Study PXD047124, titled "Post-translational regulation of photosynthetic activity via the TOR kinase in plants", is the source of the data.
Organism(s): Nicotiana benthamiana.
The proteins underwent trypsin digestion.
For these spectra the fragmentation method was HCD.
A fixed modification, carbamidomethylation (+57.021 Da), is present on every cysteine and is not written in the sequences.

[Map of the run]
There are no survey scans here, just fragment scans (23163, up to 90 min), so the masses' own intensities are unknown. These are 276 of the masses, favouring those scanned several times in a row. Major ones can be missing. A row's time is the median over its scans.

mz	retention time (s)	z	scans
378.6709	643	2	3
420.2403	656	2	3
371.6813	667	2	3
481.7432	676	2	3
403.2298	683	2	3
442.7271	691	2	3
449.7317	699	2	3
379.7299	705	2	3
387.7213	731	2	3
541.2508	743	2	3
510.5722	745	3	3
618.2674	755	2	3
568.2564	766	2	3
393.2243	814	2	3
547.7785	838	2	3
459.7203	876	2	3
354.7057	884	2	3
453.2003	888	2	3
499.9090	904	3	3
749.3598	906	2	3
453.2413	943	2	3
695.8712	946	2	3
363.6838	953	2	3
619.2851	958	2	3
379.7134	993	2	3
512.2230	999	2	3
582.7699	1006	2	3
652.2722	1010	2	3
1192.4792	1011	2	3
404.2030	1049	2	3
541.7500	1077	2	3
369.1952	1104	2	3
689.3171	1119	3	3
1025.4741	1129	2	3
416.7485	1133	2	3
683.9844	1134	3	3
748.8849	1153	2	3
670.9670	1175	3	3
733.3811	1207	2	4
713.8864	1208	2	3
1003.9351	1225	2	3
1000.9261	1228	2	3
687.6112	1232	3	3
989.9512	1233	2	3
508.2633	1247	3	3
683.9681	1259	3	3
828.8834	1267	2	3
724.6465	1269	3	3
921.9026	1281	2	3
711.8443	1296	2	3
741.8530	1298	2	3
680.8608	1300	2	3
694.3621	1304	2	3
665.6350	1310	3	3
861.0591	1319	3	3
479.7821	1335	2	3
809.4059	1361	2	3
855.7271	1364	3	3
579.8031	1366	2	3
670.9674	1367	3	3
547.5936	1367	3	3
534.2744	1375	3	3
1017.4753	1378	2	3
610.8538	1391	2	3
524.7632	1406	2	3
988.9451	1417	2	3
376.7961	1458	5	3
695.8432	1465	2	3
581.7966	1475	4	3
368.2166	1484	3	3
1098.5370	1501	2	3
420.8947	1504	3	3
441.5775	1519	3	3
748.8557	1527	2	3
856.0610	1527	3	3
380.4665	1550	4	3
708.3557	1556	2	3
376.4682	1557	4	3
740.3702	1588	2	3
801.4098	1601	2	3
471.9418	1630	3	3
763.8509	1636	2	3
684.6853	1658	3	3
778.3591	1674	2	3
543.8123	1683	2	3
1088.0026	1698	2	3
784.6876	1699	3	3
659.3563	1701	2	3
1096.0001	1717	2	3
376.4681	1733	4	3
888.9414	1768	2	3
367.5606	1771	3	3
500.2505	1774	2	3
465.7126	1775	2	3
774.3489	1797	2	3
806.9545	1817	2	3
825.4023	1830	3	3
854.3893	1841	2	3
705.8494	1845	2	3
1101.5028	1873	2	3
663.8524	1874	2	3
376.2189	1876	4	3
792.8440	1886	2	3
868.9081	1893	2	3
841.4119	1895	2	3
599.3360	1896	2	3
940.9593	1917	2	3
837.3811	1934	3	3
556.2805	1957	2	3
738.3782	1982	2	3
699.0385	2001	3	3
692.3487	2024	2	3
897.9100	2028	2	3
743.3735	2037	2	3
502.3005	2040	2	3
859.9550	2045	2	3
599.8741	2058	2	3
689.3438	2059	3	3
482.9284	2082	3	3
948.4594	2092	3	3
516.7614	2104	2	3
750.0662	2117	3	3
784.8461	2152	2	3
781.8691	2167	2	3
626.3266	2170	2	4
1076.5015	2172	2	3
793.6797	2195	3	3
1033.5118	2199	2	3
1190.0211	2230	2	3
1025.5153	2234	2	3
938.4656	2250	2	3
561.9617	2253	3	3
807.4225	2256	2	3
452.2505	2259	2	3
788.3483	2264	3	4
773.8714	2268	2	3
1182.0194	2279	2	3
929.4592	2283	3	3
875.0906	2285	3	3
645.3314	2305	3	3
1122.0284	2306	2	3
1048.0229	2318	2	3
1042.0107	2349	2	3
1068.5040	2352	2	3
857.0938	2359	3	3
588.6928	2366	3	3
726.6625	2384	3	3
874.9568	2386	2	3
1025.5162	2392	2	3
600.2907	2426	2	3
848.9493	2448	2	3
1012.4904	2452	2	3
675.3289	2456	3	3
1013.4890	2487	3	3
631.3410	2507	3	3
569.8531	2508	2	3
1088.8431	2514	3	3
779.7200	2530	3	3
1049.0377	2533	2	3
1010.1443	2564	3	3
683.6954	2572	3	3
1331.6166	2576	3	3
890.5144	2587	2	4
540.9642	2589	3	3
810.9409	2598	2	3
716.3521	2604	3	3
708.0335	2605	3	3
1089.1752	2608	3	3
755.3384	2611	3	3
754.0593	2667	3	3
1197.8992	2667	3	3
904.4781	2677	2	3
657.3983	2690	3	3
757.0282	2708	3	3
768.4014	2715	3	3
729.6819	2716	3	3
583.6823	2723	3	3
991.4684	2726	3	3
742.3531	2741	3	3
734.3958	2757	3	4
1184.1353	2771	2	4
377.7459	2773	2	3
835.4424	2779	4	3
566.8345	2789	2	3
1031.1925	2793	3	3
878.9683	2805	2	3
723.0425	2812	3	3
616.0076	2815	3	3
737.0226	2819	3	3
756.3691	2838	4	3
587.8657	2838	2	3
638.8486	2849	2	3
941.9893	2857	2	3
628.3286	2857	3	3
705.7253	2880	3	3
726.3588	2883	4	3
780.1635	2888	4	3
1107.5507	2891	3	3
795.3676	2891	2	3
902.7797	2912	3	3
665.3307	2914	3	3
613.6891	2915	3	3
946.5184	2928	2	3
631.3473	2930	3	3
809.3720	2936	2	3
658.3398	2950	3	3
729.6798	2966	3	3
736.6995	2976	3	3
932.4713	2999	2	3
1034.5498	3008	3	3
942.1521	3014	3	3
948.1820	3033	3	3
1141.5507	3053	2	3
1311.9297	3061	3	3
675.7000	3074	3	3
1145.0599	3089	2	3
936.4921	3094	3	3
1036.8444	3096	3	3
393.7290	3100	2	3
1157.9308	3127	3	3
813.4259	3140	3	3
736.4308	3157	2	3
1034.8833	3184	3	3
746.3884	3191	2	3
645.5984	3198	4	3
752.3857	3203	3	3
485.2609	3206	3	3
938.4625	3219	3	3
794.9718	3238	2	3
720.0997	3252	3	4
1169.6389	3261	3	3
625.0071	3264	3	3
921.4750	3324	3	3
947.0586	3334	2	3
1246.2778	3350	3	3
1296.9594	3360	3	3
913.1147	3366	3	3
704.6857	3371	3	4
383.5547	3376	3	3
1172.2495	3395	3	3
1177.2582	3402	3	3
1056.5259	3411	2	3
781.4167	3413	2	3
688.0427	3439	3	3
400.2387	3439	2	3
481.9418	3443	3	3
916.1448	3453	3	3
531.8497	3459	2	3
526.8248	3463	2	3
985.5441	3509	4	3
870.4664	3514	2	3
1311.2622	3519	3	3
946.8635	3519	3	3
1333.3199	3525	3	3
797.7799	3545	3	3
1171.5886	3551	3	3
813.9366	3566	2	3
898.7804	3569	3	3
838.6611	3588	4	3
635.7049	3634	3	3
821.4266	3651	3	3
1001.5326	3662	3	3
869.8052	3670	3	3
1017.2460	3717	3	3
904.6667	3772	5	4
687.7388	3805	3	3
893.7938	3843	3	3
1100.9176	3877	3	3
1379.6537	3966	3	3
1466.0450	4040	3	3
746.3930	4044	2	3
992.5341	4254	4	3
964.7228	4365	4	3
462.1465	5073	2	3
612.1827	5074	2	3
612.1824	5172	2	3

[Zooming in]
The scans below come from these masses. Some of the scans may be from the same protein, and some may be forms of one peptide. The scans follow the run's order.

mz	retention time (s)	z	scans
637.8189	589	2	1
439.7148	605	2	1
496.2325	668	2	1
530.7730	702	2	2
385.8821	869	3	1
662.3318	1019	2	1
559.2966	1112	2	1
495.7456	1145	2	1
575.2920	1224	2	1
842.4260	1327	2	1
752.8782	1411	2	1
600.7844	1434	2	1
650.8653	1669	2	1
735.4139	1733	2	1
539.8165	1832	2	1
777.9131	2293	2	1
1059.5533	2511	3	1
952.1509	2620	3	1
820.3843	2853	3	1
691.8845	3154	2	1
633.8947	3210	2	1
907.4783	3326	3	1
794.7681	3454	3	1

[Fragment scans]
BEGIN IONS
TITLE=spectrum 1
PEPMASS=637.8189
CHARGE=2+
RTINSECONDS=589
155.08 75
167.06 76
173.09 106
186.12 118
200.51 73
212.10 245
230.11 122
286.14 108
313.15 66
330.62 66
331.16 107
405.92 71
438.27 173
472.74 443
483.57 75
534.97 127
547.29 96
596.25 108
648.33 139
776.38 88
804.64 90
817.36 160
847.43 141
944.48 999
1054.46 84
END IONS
What each peak is:
547.29,y6
648.33,y7 +T
776.38,y8 +Q
847.43,y9 +A
944.48,y10 +P
472.74,y10²⁺
230.11,b3 +ASA
331.16,b4 +T
212.10,b3-H2O
313.15,b4-H2O
155.08,internal-AT-H2O
173.09,internal-AT
Putative IDs:
1) ASATPAQTAQGGSK - 90%

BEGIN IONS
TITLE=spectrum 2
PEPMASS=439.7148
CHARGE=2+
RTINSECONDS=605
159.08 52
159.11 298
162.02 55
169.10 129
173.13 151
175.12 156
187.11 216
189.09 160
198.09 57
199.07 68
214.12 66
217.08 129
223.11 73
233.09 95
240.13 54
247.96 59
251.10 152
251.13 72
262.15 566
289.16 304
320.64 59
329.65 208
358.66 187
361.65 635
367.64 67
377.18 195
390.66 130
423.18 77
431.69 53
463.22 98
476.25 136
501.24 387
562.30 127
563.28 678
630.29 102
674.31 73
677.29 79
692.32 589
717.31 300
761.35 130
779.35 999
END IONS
What each peak is:
175.12,y1 +R
262.15,y2 +S
377.18,y3 +D
476.25,y4 +V
563.28,y5 +S
692.32,y6 +E
779.35,y7 +S
187.11,b2 +VS
674.31,y6-H2O
761.35,y7-H2O
169.10,b2-H2O
159.11,a2
189.09,internal-SE-CO
199.07,internal-SE-H2O
217.08,internal-SE
Putative IDs:
1) VSESVDSR - 99%

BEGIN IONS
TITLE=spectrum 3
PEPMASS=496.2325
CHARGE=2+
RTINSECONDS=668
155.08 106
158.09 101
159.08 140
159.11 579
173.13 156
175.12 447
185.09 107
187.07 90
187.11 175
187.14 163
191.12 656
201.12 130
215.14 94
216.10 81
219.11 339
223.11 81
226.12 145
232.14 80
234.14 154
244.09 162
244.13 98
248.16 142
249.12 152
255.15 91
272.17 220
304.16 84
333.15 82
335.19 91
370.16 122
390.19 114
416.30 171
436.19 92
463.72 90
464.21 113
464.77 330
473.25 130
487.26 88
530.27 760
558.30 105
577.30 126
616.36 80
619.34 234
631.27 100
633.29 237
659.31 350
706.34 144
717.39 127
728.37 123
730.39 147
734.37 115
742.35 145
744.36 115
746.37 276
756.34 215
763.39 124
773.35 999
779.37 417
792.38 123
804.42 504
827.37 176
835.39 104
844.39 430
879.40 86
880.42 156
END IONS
What each peak is:
175.12,y1 +R
272.17,y2 +P
473.25,y4 +SN
530.27,y5 +G
659.31,y6 +E
773.35,y7 +N
844.39,y8 +A
219.11,b2 +FA
333.15,b3 +N
158.09,y1-NH3
255.15,y2-NH3
827.37,y8-NH3
191.12,a2
Putative IDs:
1) FANEGSNPR - 99%

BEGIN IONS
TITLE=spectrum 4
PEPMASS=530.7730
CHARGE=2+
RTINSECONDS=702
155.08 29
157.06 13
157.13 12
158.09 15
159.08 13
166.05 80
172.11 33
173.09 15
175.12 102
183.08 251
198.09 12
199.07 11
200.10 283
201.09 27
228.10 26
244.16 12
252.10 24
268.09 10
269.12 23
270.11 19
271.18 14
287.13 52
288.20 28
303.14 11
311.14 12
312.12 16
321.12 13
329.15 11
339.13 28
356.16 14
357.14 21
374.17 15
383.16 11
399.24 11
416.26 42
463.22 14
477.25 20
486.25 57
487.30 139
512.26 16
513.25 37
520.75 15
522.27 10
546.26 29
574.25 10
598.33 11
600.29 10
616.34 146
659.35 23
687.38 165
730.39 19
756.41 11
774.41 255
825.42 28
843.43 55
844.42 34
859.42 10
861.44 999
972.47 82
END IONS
What each peak is:
175.12,y1 +R
288.20,y2 +L
416.26,y3 +Q
487.30,y4 +A
616.34,y5 +E
687.38,y6 +A
774.41,y7 +S
861.44,y8 +S
200.10,b2 +AQ
287.13,b3 +S
374.17,b4 +S
574.25,b6 +AE
158.09,y1-NH3
271.18,y2-NH3
399.24,y3-NH3
598.33,y5-H2O
756.41,y7-H2O
843.43,y8-H2O
844.42,y8-NH3
972.47,y9-NH3
486.25,y9-H2O²⁺
183.08,b2-NH3
269.12,b3-H2O
270.11,b3-NH3
356.16,b4-H2O
357.14,b4-NH3
172.11,a2
159.08,internal-SA
173.09,internal-AE-CO
201.09,internal-AE
311.14,internal-EAQ-H2O
329.15,internal-EAQ
Putative IDs:
1) AQSSAEAQLR - 99%

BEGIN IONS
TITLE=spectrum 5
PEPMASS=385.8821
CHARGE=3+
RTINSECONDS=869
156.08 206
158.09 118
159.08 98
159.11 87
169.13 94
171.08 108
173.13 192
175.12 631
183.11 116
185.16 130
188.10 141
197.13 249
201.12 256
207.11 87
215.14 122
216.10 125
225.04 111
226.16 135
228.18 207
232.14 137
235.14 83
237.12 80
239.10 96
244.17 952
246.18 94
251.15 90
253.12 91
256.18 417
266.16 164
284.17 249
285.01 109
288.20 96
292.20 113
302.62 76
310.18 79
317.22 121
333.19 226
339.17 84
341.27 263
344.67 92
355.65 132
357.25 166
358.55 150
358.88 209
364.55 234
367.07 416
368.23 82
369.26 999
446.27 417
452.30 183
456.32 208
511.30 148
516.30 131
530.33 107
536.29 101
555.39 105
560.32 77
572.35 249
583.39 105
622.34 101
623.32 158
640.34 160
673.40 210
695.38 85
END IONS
What each peak is:
284.17,y2 +HK
511.30,y4 +NI
640.34,y5 +E
256.18,b2 +RV
369.26,b3 +L
516.30,b4 +M[Oxidation]
266.16,y2-H2O
622.34,y5-H2O
623.32,y5-NH3
452.30,b4-CH4SO
695.38,b6-CH4SO
228.18,a2
341.27,a3
364.55,p-CH4SO³⁺
Putative IDs:
1) RVLM[Oxidation]ENIHK - 99%

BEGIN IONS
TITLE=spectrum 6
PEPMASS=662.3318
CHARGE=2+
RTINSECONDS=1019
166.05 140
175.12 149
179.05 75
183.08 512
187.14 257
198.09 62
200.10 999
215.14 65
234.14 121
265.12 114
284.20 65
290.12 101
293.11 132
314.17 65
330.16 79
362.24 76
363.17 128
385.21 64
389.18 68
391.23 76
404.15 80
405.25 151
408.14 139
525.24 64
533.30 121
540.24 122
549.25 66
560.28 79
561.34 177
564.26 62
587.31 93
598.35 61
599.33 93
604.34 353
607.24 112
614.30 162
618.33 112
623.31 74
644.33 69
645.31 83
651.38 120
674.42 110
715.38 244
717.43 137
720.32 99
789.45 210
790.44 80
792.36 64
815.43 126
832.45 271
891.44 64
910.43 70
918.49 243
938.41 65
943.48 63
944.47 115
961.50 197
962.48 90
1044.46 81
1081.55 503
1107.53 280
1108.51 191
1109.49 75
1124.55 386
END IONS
What each peak is: -
Putative IDs: unknown

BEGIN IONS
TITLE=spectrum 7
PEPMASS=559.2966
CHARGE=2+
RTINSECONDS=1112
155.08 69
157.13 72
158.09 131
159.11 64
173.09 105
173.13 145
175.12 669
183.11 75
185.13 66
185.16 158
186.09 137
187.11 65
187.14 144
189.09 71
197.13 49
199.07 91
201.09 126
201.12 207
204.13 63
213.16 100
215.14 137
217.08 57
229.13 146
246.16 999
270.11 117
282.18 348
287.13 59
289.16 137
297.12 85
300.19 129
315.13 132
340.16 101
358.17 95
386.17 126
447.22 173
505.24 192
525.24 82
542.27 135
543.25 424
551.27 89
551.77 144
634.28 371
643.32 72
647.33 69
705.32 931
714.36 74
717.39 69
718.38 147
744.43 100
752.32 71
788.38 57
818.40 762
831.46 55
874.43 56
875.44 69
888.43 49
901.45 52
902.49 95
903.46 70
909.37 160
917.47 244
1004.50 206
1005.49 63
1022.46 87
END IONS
What each peak is:
175.12,y1 +R
505.24,y4 +SNE
634.28,y5 +E
705.32,y6 +A
818.40,y7 +L
917.47,y8 +V
1004.50,y9 +S
201.12,b2 +LS
300.19,b3 +V
158.09,y1-NH3
287.13,y2-NH3
183.11,b2-H2O
282.18,b3-H2O
173.13,a2
157.13,internal-LA-CO
159.11,internal-SV-CO
173.09,internal-AE-CO
185.13,internal-LA
185.16,internal-VL-CO
187.11,internal-SV
189.09,internal-ES-CO
199.07,internal-ES-H2O
201.09,internal-AE
213.16,internal-VL
217.08,internal-ES
Putative IDs:
1) LSVLAESNER - 99%

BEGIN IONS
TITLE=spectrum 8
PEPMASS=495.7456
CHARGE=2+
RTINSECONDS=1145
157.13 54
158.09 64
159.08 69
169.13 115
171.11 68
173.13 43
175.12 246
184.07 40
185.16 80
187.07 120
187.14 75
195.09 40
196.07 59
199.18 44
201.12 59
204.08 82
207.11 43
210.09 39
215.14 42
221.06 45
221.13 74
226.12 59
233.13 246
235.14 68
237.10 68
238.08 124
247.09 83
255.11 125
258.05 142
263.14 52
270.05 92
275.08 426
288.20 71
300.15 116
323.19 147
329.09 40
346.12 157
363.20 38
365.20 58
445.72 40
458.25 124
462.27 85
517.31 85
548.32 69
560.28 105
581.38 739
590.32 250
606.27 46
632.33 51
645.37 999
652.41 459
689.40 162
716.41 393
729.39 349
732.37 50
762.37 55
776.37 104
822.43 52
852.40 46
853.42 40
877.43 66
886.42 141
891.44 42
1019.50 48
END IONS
What each peak is:
175.12,y1 +R
288.20,y2 +L
548.32,y4 +LM[Oxidation]
645.37,y5 +P
323.19,y5²⁺
716.41,y6 +A
275.08,b2 +NC
346.12,b3 +A
158.09,y1-NH3
581.38,y5-CH4SO
652.41,y6-CH4SO
258.05,b2-NH3
329.09,b3-NH3
247.09,a2
Putative IDs:
1) NCAPLM[Oxidation]LR - 70%
2) NCAPIM[Oxidation]LR - 30%

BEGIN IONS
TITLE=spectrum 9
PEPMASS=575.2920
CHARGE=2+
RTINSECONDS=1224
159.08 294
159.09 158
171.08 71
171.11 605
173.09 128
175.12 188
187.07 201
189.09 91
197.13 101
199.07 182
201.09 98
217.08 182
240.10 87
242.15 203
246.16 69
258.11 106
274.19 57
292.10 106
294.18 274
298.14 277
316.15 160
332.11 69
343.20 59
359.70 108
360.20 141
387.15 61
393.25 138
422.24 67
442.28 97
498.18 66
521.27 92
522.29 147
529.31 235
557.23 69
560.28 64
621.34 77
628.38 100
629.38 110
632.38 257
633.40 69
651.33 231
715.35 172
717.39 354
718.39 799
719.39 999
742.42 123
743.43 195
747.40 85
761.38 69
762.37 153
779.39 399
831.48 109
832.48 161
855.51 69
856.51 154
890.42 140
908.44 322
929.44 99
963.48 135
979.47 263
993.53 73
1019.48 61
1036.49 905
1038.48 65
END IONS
What each peak is:
294.18,y2 +FK
393.25,y3 +V
522.29,y4 +E
651.33,y5 +E
779.39,y6 +Q
908.44,y7 +E
979.47,y8 +A
1036.49,y9 +G
171.11,b2 +LG
242.15,b3 +A
761.38,y6-H2O
762.37,y6-NH3
890.42,y7-H2O
240.10,internal-GAE-H2O
258.11,internal-GAE
387.15,internal-EQE
Putative IDs:
1) LGAEQEEVFK - 99%
Likely co-fragmented peptide: SGM[Oxidation]LNVSPIGR [z=2] - y1 175.12, b3 292.10, y4 442.28, y5 529.31, y6 628.38, y7 742.42, y8 855.51

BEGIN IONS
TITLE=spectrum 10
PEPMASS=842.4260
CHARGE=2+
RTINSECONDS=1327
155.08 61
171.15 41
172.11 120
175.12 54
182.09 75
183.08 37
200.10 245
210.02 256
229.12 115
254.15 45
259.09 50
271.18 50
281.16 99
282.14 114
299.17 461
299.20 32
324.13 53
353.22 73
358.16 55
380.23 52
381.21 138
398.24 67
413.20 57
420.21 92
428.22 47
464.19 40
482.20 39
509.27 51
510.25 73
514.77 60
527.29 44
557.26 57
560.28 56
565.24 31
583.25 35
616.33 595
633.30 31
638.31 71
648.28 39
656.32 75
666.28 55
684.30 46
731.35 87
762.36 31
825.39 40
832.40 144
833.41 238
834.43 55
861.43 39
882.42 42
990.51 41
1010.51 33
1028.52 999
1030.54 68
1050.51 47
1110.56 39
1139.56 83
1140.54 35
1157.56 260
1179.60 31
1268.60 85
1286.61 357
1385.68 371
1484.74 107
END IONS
What each peak is:
420.21,y4
616.33,y6 +PV
731.35,y7 +D
832.40,y8 +T
1028.52,y10 +PV
514.77,y10²⁺
1157.56,y11 +E
1286.61,y12 +E
1385.68,y13 +V
1484.74,y14 +V
200.10,b2 +QA
299.17,b3 +V
398.24,b4 +V
527.29,b5 +E
656.32,b6 +E
1010.51,y10-H2O
1139.56,y11-H2O
1140.54,y11-NH3
1268.60,y12-H2O
182.09,b2-H2O
183.08,b2-NH3
281.16,b3-H2O
282.14,b3-NH3
380.23,b4-H2O
381.21,b4-NH3
509.27,b5-H2O
510.25,b5-NH3
638.31,b6-H2O
834.43,b8-H2O
1050.51,b10-H2O
172.11,a2
271.18,a3
833.41,p-H2O²⁺
229.12,internal-VE
259.09,internal-EE
358.16,internal-VEE
413.20,internal-PVTD
Putative IDs:
1) QAVVEEPVTDPVSGEK - 99%

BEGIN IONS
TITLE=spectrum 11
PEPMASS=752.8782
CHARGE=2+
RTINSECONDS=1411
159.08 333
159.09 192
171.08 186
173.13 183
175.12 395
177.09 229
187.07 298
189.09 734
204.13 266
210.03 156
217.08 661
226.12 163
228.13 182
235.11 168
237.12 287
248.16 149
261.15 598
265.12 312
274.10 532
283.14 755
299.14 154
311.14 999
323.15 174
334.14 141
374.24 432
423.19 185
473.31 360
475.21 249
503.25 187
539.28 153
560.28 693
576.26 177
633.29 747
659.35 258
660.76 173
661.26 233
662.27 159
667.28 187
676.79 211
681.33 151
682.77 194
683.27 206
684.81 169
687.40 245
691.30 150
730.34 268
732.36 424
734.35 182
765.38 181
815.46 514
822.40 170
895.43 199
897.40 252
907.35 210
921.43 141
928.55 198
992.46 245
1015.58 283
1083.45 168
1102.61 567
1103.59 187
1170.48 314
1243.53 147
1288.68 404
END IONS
What each peak is:
261.15,y2 +NK
374.24,y3 +I
473.31,y4 +V
687.40,y6 +DV
815.46,y7 +Q
928.55,y8 +I
1015.58,y9 +S
1102.61,y10 +S
1288.68,y12 +GE
217.08,b2 +SE
274.10,b3 +G
189.09,a2
Putative IDs:
1) SEGESSIQDVVINK - 99%

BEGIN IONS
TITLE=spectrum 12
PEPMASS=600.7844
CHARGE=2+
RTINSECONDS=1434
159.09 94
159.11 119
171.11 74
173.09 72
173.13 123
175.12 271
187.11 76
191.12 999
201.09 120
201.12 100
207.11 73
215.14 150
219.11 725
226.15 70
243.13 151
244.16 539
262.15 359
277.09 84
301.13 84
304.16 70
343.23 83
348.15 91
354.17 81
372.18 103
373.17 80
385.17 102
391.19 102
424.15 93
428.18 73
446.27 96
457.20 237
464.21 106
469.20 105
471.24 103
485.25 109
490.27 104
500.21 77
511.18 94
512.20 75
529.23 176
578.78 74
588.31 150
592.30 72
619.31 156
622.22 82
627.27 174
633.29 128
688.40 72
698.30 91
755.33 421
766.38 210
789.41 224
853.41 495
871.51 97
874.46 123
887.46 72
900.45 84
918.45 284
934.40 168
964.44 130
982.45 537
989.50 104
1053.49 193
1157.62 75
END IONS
What each peak is:
244.16,y2 +PK
343.23,y3 +V
490.27,y4 +M[Oxidation]
619.31,y5 +E
766.38,y6 +F
853.41,y7 +S
982.45,y8 +E
1053.49,y9 +A
219.11,b2 +FA
348.15,b3 +E
226.15,y2-H2O
789.41,y7-CH4SO
918.45,y8-CH4SO
964.44,y8-H2O
191.12,a2
511.18,internal-SFEM[Oxidation]
Putative IDs:
1) FAESFEM[Oxidation]VPK - 99%

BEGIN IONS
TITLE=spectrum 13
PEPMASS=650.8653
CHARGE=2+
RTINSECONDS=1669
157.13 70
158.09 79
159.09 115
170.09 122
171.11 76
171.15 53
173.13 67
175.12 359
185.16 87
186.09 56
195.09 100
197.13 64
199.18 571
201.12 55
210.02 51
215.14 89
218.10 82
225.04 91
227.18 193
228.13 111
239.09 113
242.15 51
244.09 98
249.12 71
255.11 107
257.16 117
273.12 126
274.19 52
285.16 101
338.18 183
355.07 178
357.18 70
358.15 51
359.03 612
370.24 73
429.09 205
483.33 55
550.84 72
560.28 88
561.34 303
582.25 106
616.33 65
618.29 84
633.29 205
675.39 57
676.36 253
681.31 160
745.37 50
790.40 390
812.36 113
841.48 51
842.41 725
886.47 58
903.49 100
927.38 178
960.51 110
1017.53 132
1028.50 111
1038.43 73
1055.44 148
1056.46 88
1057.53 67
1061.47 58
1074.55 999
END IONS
What each peak is:
175.12,y1 +R
274.19,y2 +V
561.34,y5 +SSI
676.36,y6 +N[Deamidated]
790.40,y7 +N
903.49,y8 +L
960.51,y9 +G
1017.53,y10 +G
1074.55,y11 +G
227.18,b2 +LL
158.09,y1-NH3
257.16,y2-NH3
370.24,y3-NH3
886.47,y8-NH3
1057.53,y11-NH3
199.18,a2
171.11,internal-LG
173.13,internal-SI-CO
201.12,internal-SI
228.13,internal-LN
285.16,internal-GLN
Putative IDs:
1) LLGGGLNN[Deamidated]SSIVR - 95%

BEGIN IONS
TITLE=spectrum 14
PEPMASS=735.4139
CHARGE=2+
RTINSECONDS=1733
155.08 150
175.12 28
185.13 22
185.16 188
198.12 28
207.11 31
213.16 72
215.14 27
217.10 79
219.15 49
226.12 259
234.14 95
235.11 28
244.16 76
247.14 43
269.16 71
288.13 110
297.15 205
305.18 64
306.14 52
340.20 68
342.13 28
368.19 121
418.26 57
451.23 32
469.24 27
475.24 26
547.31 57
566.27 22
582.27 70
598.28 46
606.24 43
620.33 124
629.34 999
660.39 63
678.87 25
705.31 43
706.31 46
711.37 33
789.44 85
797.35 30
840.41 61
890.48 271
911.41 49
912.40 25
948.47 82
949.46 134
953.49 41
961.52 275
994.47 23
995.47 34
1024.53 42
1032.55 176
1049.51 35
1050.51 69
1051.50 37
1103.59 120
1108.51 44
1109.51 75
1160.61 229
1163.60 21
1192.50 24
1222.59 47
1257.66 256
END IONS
What each peak is:
234.14,y2 +SK
305.18,y3 +A
418.26,y4 +L
547.31,y5 +E
660.39,y6 +I
789.44,y7 +E
890.48,y8 +T
961.52,y9 +A
1032.55,y10 +A
1103.59,y11 +A
1160.61,y12 +G
1257.66,y13 +P
629.34,y13²⁺
678.87,y14²⁺ +V
213.16,b2 +IV
620.33,y13-H2O²⁺
185.16,a2
155.08,internal-PG
185.13,internal-LA
226.12,internal-PGA
297.15,internal-PGAA
368.19,internal-PGAAA
469.24,internal-PGAAAT
Putative IDs:
1) IVPGAAATEIELASK - 99%

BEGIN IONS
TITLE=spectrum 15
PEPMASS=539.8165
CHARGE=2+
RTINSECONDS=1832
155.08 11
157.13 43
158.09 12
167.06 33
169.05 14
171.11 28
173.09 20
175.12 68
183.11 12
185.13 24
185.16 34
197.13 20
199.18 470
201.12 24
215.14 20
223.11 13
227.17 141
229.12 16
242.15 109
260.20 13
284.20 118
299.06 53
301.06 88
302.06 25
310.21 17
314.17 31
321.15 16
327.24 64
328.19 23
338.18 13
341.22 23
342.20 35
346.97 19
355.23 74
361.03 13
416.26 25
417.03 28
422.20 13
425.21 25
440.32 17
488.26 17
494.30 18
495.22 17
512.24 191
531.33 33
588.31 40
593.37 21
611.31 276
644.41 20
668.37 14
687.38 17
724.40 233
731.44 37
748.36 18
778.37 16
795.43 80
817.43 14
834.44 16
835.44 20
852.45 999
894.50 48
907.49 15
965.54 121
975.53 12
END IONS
What each peak is:
175.12,y1 +R
338.18,y2 +Y
425.21,y3 +S
795.43,y7
894.50,y8 +V
965.54,y9 +A
185.13,b2 +LA
284.20,b3 +V
158.09,y1-NH3
321.15,y2-NH3
157.13,a2
Putative IDs:
1) LAVVASLSYR - 45%
2) LAVAVSLSYR - 30%
3) LAVVALSSYR - 5%

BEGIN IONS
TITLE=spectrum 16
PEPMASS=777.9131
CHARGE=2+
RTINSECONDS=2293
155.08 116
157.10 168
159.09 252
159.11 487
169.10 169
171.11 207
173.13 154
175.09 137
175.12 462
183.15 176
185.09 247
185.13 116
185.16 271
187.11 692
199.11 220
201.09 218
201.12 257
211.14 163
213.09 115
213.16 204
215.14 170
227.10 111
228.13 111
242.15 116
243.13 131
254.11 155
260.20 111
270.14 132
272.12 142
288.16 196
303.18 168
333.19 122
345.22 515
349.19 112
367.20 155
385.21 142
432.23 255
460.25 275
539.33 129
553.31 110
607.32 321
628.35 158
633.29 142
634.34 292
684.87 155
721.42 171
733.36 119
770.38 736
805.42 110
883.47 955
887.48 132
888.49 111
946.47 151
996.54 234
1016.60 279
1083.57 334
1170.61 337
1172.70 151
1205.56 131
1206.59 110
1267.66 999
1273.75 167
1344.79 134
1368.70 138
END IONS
What each peak is:
175.12,y1 +R
345.22,y3 +GI
460.25,y4 +D
607.32,y5 +F
770.38,y6 +Y
883.47,y7 +L
996.54,y8 +I
1083.57,y9 +S
1170.61,y10 +S
1267.66,y11 +P
634.34,y11²⁺
1368.70,y12 +T
684.87,y12²⁺
187.11,b2 +SV
288.16,b3 +T
385.21,b4 +P
169.10,b2-H2O
270.14,b3-H2O
367.20,b4-H2O
159.11,a2
157.10,internal-PS-CO
171.11,internal-GI
173.13,internal-VT-CO
185.09,internal-PS
199.11,internal-TP
201.12,internal-VT
254.11,internal-PSS-H2O
272.12,internal-PSS
Putative IDs:
1) SVTPSSILYFDGIR - 99%

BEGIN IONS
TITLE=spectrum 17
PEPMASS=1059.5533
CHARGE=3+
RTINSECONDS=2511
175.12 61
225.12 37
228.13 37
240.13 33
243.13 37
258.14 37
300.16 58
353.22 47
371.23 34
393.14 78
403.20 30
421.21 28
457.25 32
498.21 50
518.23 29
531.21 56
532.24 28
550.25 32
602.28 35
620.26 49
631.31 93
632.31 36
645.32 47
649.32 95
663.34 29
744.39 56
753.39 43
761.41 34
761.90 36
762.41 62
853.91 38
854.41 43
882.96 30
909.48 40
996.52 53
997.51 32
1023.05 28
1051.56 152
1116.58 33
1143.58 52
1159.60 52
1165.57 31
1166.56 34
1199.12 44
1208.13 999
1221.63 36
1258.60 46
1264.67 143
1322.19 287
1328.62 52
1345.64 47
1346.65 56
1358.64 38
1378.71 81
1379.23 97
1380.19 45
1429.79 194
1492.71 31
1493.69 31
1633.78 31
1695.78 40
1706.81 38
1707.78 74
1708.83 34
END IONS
What each peak is:
175.12,y1 +R
1221.63,y12
761.41,y15²⁺ +GSR
1023.05,y20²⁺
1051.56,y21²⁺ +G
1159.60,y23²⁺ +SE
1208.13,y24²⁺ +P
1264.67,y25²⁺ +L
1322.19,y26²⁺ +D
1378.71,y27²⁺ +I
258.14,b3 +VGT
421.21,b4 +Y
649.32,b6 +ID
762.41,b7 +L
1633.78,y16-NH3
1199.12,y24-H2O²⁺
240.13,b3-H2O
403.20,b4-H2O
631.31,b6-H2O
744.39,b7-H2O
1143.58,b23-H2O²⁺
225.12,internal-IE-H2O
243.13,internal-IE
300.16,internal-IEG
Putative IDs:
1) VGTYIDLPSEGPAIIEGSRPPPGWPSAGSIR - 90%

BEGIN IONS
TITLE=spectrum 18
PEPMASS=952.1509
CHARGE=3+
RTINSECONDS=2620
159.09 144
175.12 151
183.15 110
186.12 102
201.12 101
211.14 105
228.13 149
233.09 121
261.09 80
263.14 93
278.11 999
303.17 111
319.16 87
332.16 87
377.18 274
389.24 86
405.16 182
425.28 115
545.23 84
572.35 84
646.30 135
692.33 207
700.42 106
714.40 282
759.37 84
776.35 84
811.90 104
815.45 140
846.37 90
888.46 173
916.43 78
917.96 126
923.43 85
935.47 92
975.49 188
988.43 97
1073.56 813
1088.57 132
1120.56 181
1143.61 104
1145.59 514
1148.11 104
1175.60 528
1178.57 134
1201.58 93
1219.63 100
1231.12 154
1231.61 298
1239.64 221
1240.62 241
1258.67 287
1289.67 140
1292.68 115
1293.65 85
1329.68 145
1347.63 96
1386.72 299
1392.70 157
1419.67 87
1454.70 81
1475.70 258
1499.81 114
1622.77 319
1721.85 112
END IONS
What each peak is:
175.12,y1 +R
303.17,y3 +GA
692.33,y6 +PYE
888.46,y8 +PV
975.49,y9 +S
1347.63,y12 +DKE
1475.70,y14 +GA
1622.77,y15 +F
811.90,y15²⁺
1721.85,y16 +V
917.96,y17²⁺ +L
1073.56,y20²⁺ +PTI
1175.60,y22²⁺ +GF
1239.64,y23²⁺ +Q
278.11,b2 +YN
377.18,b3 +V
1231.12,y23-NH3²⁺
261.09,b2-NH3
545.23,b5-NH3
228.13,internal-VQ
425.28,internal-PTIL
1231.61,y23-NH3²⁺ isotope
Putative IDs:
1) YNVQGFPTILVFGADKESPVPYEGAR - 99%

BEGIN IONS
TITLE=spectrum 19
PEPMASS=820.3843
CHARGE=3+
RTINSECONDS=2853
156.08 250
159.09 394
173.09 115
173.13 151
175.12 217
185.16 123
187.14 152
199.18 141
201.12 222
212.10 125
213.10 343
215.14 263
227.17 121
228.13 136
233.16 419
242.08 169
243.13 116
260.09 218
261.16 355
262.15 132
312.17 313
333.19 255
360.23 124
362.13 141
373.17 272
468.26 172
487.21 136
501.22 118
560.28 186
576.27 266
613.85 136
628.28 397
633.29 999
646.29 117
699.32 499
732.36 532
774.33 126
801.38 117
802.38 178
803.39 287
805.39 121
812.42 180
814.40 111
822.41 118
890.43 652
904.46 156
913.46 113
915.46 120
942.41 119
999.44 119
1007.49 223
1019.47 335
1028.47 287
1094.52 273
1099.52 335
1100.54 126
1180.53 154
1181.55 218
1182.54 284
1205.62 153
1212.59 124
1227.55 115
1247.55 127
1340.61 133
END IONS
What each peak is:
156.08,y1 +H
213.10,y2 +G
312.17,y3 +V
468.26,y5 +GV
628.28,y6 +C
699.32,y7 +A
812.42,y8 +L
913.46,y9 +T
1028.47,y10 +D
1099.52,y11 +A
1212.59,y12 +L
1100.54,y22²⁺
260.09,b3 +DSG
373.17,b4 +L
501.22,b5 +Q
774.33,b8 +TGD
942.41,b10 +PA
999.44,b11 +G
1247.55,b13 +FT
242.08,b3-H2O
814.40,p-H2O³⁺
Putative IDs:
1) DSGLQTGDPAGFTLADTLACGVVGH - 99%

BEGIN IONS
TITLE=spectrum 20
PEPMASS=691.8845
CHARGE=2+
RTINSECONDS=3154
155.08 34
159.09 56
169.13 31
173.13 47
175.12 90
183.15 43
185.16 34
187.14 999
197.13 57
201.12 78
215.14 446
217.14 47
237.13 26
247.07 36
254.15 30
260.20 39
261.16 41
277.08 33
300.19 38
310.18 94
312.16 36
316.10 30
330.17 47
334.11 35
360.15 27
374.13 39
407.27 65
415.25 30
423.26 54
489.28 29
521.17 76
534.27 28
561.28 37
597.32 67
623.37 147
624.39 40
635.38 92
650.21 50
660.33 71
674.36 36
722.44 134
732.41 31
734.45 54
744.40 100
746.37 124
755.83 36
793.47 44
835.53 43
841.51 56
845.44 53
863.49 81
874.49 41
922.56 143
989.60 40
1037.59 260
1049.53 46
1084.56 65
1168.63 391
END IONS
What each peak is:
310.18,y2 +YK
423.26,y3 +I
623.37,y5 +SL
722.44,y6 +V
835.53,y7 +L
922.56,y8 +S
1037.59,y9 +D
1168.63,y10 +M
215.14,b2 +TL
197.13,b2-H2O
187.14,a2
173.13,internal-SL-CO
201.12,internal-SL
247.07,internal-MD
300.19,internal-SLV
316.10,internal-MDS-H2O
334.11,internal-MDS
Putative IDs:
1) TLMDSLVSLIYK - 99%

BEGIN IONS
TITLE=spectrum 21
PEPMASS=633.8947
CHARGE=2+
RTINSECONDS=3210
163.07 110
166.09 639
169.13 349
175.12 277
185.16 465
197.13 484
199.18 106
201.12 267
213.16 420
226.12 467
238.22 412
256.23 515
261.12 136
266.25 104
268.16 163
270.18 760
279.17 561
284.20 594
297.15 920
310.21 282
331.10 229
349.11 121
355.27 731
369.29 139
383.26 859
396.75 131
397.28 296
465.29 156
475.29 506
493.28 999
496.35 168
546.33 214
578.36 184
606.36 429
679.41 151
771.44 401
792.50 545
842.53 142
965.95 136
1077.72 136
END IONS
What each peak is:
166.09,y1 +F
279.17,y2 +L
475.29,y4 +PV
546.33,y5 +A
771.44,y7 +PQ
213.16,b2 +VL
270.18,b3 +G
383.26,b4 +I
496.35,b5 +I
792.50,b8 +PQA
185.16,a2
355.27,a4
268.16,internal-APV
284.20,internal-LGI
297.15,internal-PQA
310.21,internal-PVL
397.28,internal-LGII
493.28,internal-PQAPV
606.36,internal-PQAPVL
Putative IDs:
1) VLGIIPQAPVLF - 99%

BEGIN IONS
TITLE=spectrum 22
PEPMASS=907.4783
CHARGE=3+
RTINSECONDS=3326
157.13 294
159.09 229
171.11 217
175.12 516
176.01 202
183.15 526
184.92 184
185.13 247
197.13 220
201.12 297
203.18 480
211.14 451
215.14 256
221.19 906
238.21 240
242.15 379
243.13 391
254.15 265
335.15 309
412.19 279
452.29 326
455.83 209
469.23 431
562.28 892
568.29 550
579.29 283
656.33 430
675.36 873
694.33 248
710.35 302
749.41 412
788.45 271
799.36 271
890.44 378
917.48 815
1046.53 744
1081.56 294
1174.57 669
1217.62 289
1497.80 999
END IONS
What each peak is:
175.12,y1 +R
335.15,y2 +C
562.28,y4 +NI
675.36,y5 +I
788.45,y6 +I
917.48,y7 +E
1046.53,y8 +E
1174.57,y9 +Q
1497.80,y12 +PLL
749.41,y12²⁺
656.33,b7
579.29,y9-NH3²⁺
171.11,internal-LG
183.15,internal-LP-CO
197.13,internal-VP
211.14,internal-LP
215.14,internal-EL-CO
242.15,internal-LQ
243.13,internal-EL
452.29,internal-PLLQ
469.23,internal-PIEE
568.29,internal-PIEEV
Putative IDs:
1) GDLGAELPIEEVPLLQEEIINICR - 90%

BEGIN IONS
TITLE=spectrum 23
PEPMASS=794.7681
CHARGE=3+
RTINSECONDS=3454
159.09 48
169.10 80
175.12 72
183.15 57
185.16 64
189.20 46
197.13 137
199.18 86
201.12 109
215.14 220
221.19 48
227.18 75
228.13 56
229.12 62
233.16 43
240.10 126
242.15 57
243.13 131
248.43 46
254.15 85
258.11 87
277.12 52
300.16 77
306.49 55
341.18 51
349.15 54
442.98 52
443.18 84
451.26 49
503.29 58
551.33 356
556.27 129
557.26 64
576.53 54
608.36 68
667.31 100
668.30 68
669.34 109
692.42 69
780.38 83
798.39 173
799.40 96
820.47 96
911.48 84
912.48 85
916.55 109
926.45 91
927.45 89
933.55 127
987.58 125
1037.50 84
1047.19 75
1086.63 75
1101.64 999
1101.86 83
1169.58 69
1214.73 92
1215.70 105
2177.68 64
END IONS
What each peak is:
175.12,y1 +R
451.26,y3 +LY
692.42,y5 +QL
820.47,y6 +Q
933.55,y7 +L
1101.64,y9 +PA
551.33,y9²⁺
1214.73,y10 +L
243.13,b2 +EL
556.27,b5 +PSE
798.39,b7 +EL
911.48,b8 +L
987.58,y8-NH3
780.38,b7-H2O
215.14,a2
169.10,internal-PA
199.18,internal-LL-CO
227.18,internal-LL
240.10,internal-EQ-H2O
242.15,internal-QL
258.11,internal-EQ
912.48,b8 isotope
Putative IDs:
1) ELPSEELLEQLPALQQLLYR - 99%

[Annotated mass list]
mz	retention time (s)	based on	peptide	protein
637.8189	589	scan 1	ASATPAQTAQGGSK	Ribosomal protein L19 (A0A1U7WJF7)
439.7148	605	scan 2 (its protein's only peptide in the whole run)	VSESVDSR	Uncharacterized protein LOC104228405 (A0A1U7WKS7) (rests on one peptide)
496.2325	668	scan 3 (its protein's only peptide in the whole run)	FANEGSNPR	Probable ADP-ribosylation factor GTPase-activating protein AGD14 (A0A1S4CV28) (rests on one peptide)
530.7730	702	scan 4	AQSSAEAQLR	V-type proton ATPase subunit a (A0A1S4AP74)
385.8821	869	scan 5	RVLM[Oxidation]ENIHK	Ribosomal protein L19 (A0A1U7WJF7)
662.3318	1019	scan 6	unknown	-
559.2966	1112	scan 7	LSVLAESNER	Eukaryotic translation initiation factor 3 subunit C (A0AC58SYX4)
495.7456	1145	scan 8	NCAPLM[Oxidation]LR (I or L uncertain)	APX
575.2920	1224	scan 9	LGAEQEEVFK	TCTP
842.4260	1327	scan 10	QAVVEEPVTDPVSGEK	V-type proton ATPase subunit a (A0A1S4AP74)
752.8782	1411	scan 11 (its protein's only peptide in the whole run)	SEGESSIQDVVINK	Enhancer of mRNA-decapping protein 4-like (A0A1U7UVF3) (rests on one peptide)
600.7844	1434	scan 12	FAESFEM[Oxidation]VPK	CCT-theta (A0A1U7XZX0)
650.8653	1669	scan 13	LLGGGLNN[Deamidated]SSIVR	CCT-theta (A0A1U7XZX0)
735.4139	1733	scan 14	IVPGAAATEIELASK	CCT-theta (A0A1U7XZX0)
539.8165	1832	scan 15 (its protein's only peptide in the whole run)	LAVVASLSYR (only a guess)	Uncharacterized protein LOC142166076 (A0AC58S6I5), if the peptide is right (rests on one peptide)
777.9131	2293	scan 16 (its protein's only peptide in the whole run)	SVTPSSILYFDGIR	Glycosyltransferase (A0A1U7XWB3) (rests on one peptide)
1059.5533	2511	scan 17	VGTYIDLPSEGPAIIEGSRPPPGWPSAGSIR	ABC transporter C family member 2 isoform X1 (A0AC58SP70)
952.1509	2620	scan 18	YNVQGFPTILVFGADKESPVPYEGAR	protein disulfide-isomerase (A0A1U7YZY3)
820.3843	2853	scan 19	DSGLQTGDPAGFTLADTLACGVVGH	Photosystem I reaction center subunit psaK, chloroplastic (A0A1U7XDS8)
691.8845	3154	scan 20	TLMDSLVSLIYK	Eukaryotic translation initiation factor 3 subunit C (A0AC58SYX4)
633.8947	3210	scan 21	VLGIIPQAPVLF	ABC transporter C family member 2 isoform X1 (A0AC58SP70)
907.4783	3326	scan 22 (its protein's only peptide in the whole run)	GDLGAELPIEEVPLLQEEIINICR	Pyruvate kinase (A0A1U7XXX5) (rests on one peptide)
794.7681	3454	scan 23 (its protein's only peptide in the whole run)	ELPSEELLEQLPALQQLLYR	Clathrin assembly protein At2g01600 (A0A1U7WRT1) (rests on one peptide)

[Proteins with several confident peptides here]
- Scans 1 and 5: 2 peptides of Ribosomal protein L19 (LOC104224431, A0A1U7WJF7, Nicotiana sylvestris). These scans cover residues 136-144 and 197-210 of its 214 residues.
- Scans 4 and 10: 2 peptides of V-type proton ATPase subunit a (LOC107799704, A0A1S4AP74, Nicotiana tabacum). These scans cover residues 150-159 and 222-237 of its 819 residues.
- Scans 7 and 20: 2 peptides of Eukaryotic translation initiation factor 3 subunit C (LOC107822476, A0AC58SYX4, Nicotiana tabacum). These scans cover residues 495-506 and 807-816 of its 924 residues.
- Scans 12, 13 and 14: 3 peptides of CCT-theta (LOC104241930, A0A1U7XZX0, Nicotiana sylvestris). These scans cover residues 205-217, 406-420 and 439-448 of its 541 residues.
- Scans 17 and 21: 2 peptides of ABC transporter C family member 2 isoform X1 (LOC107792562, A0AC58SP70, Nicotiana tabacum). These scans cover residues 1207-1237 and 1312-1323 of its 1619 residues.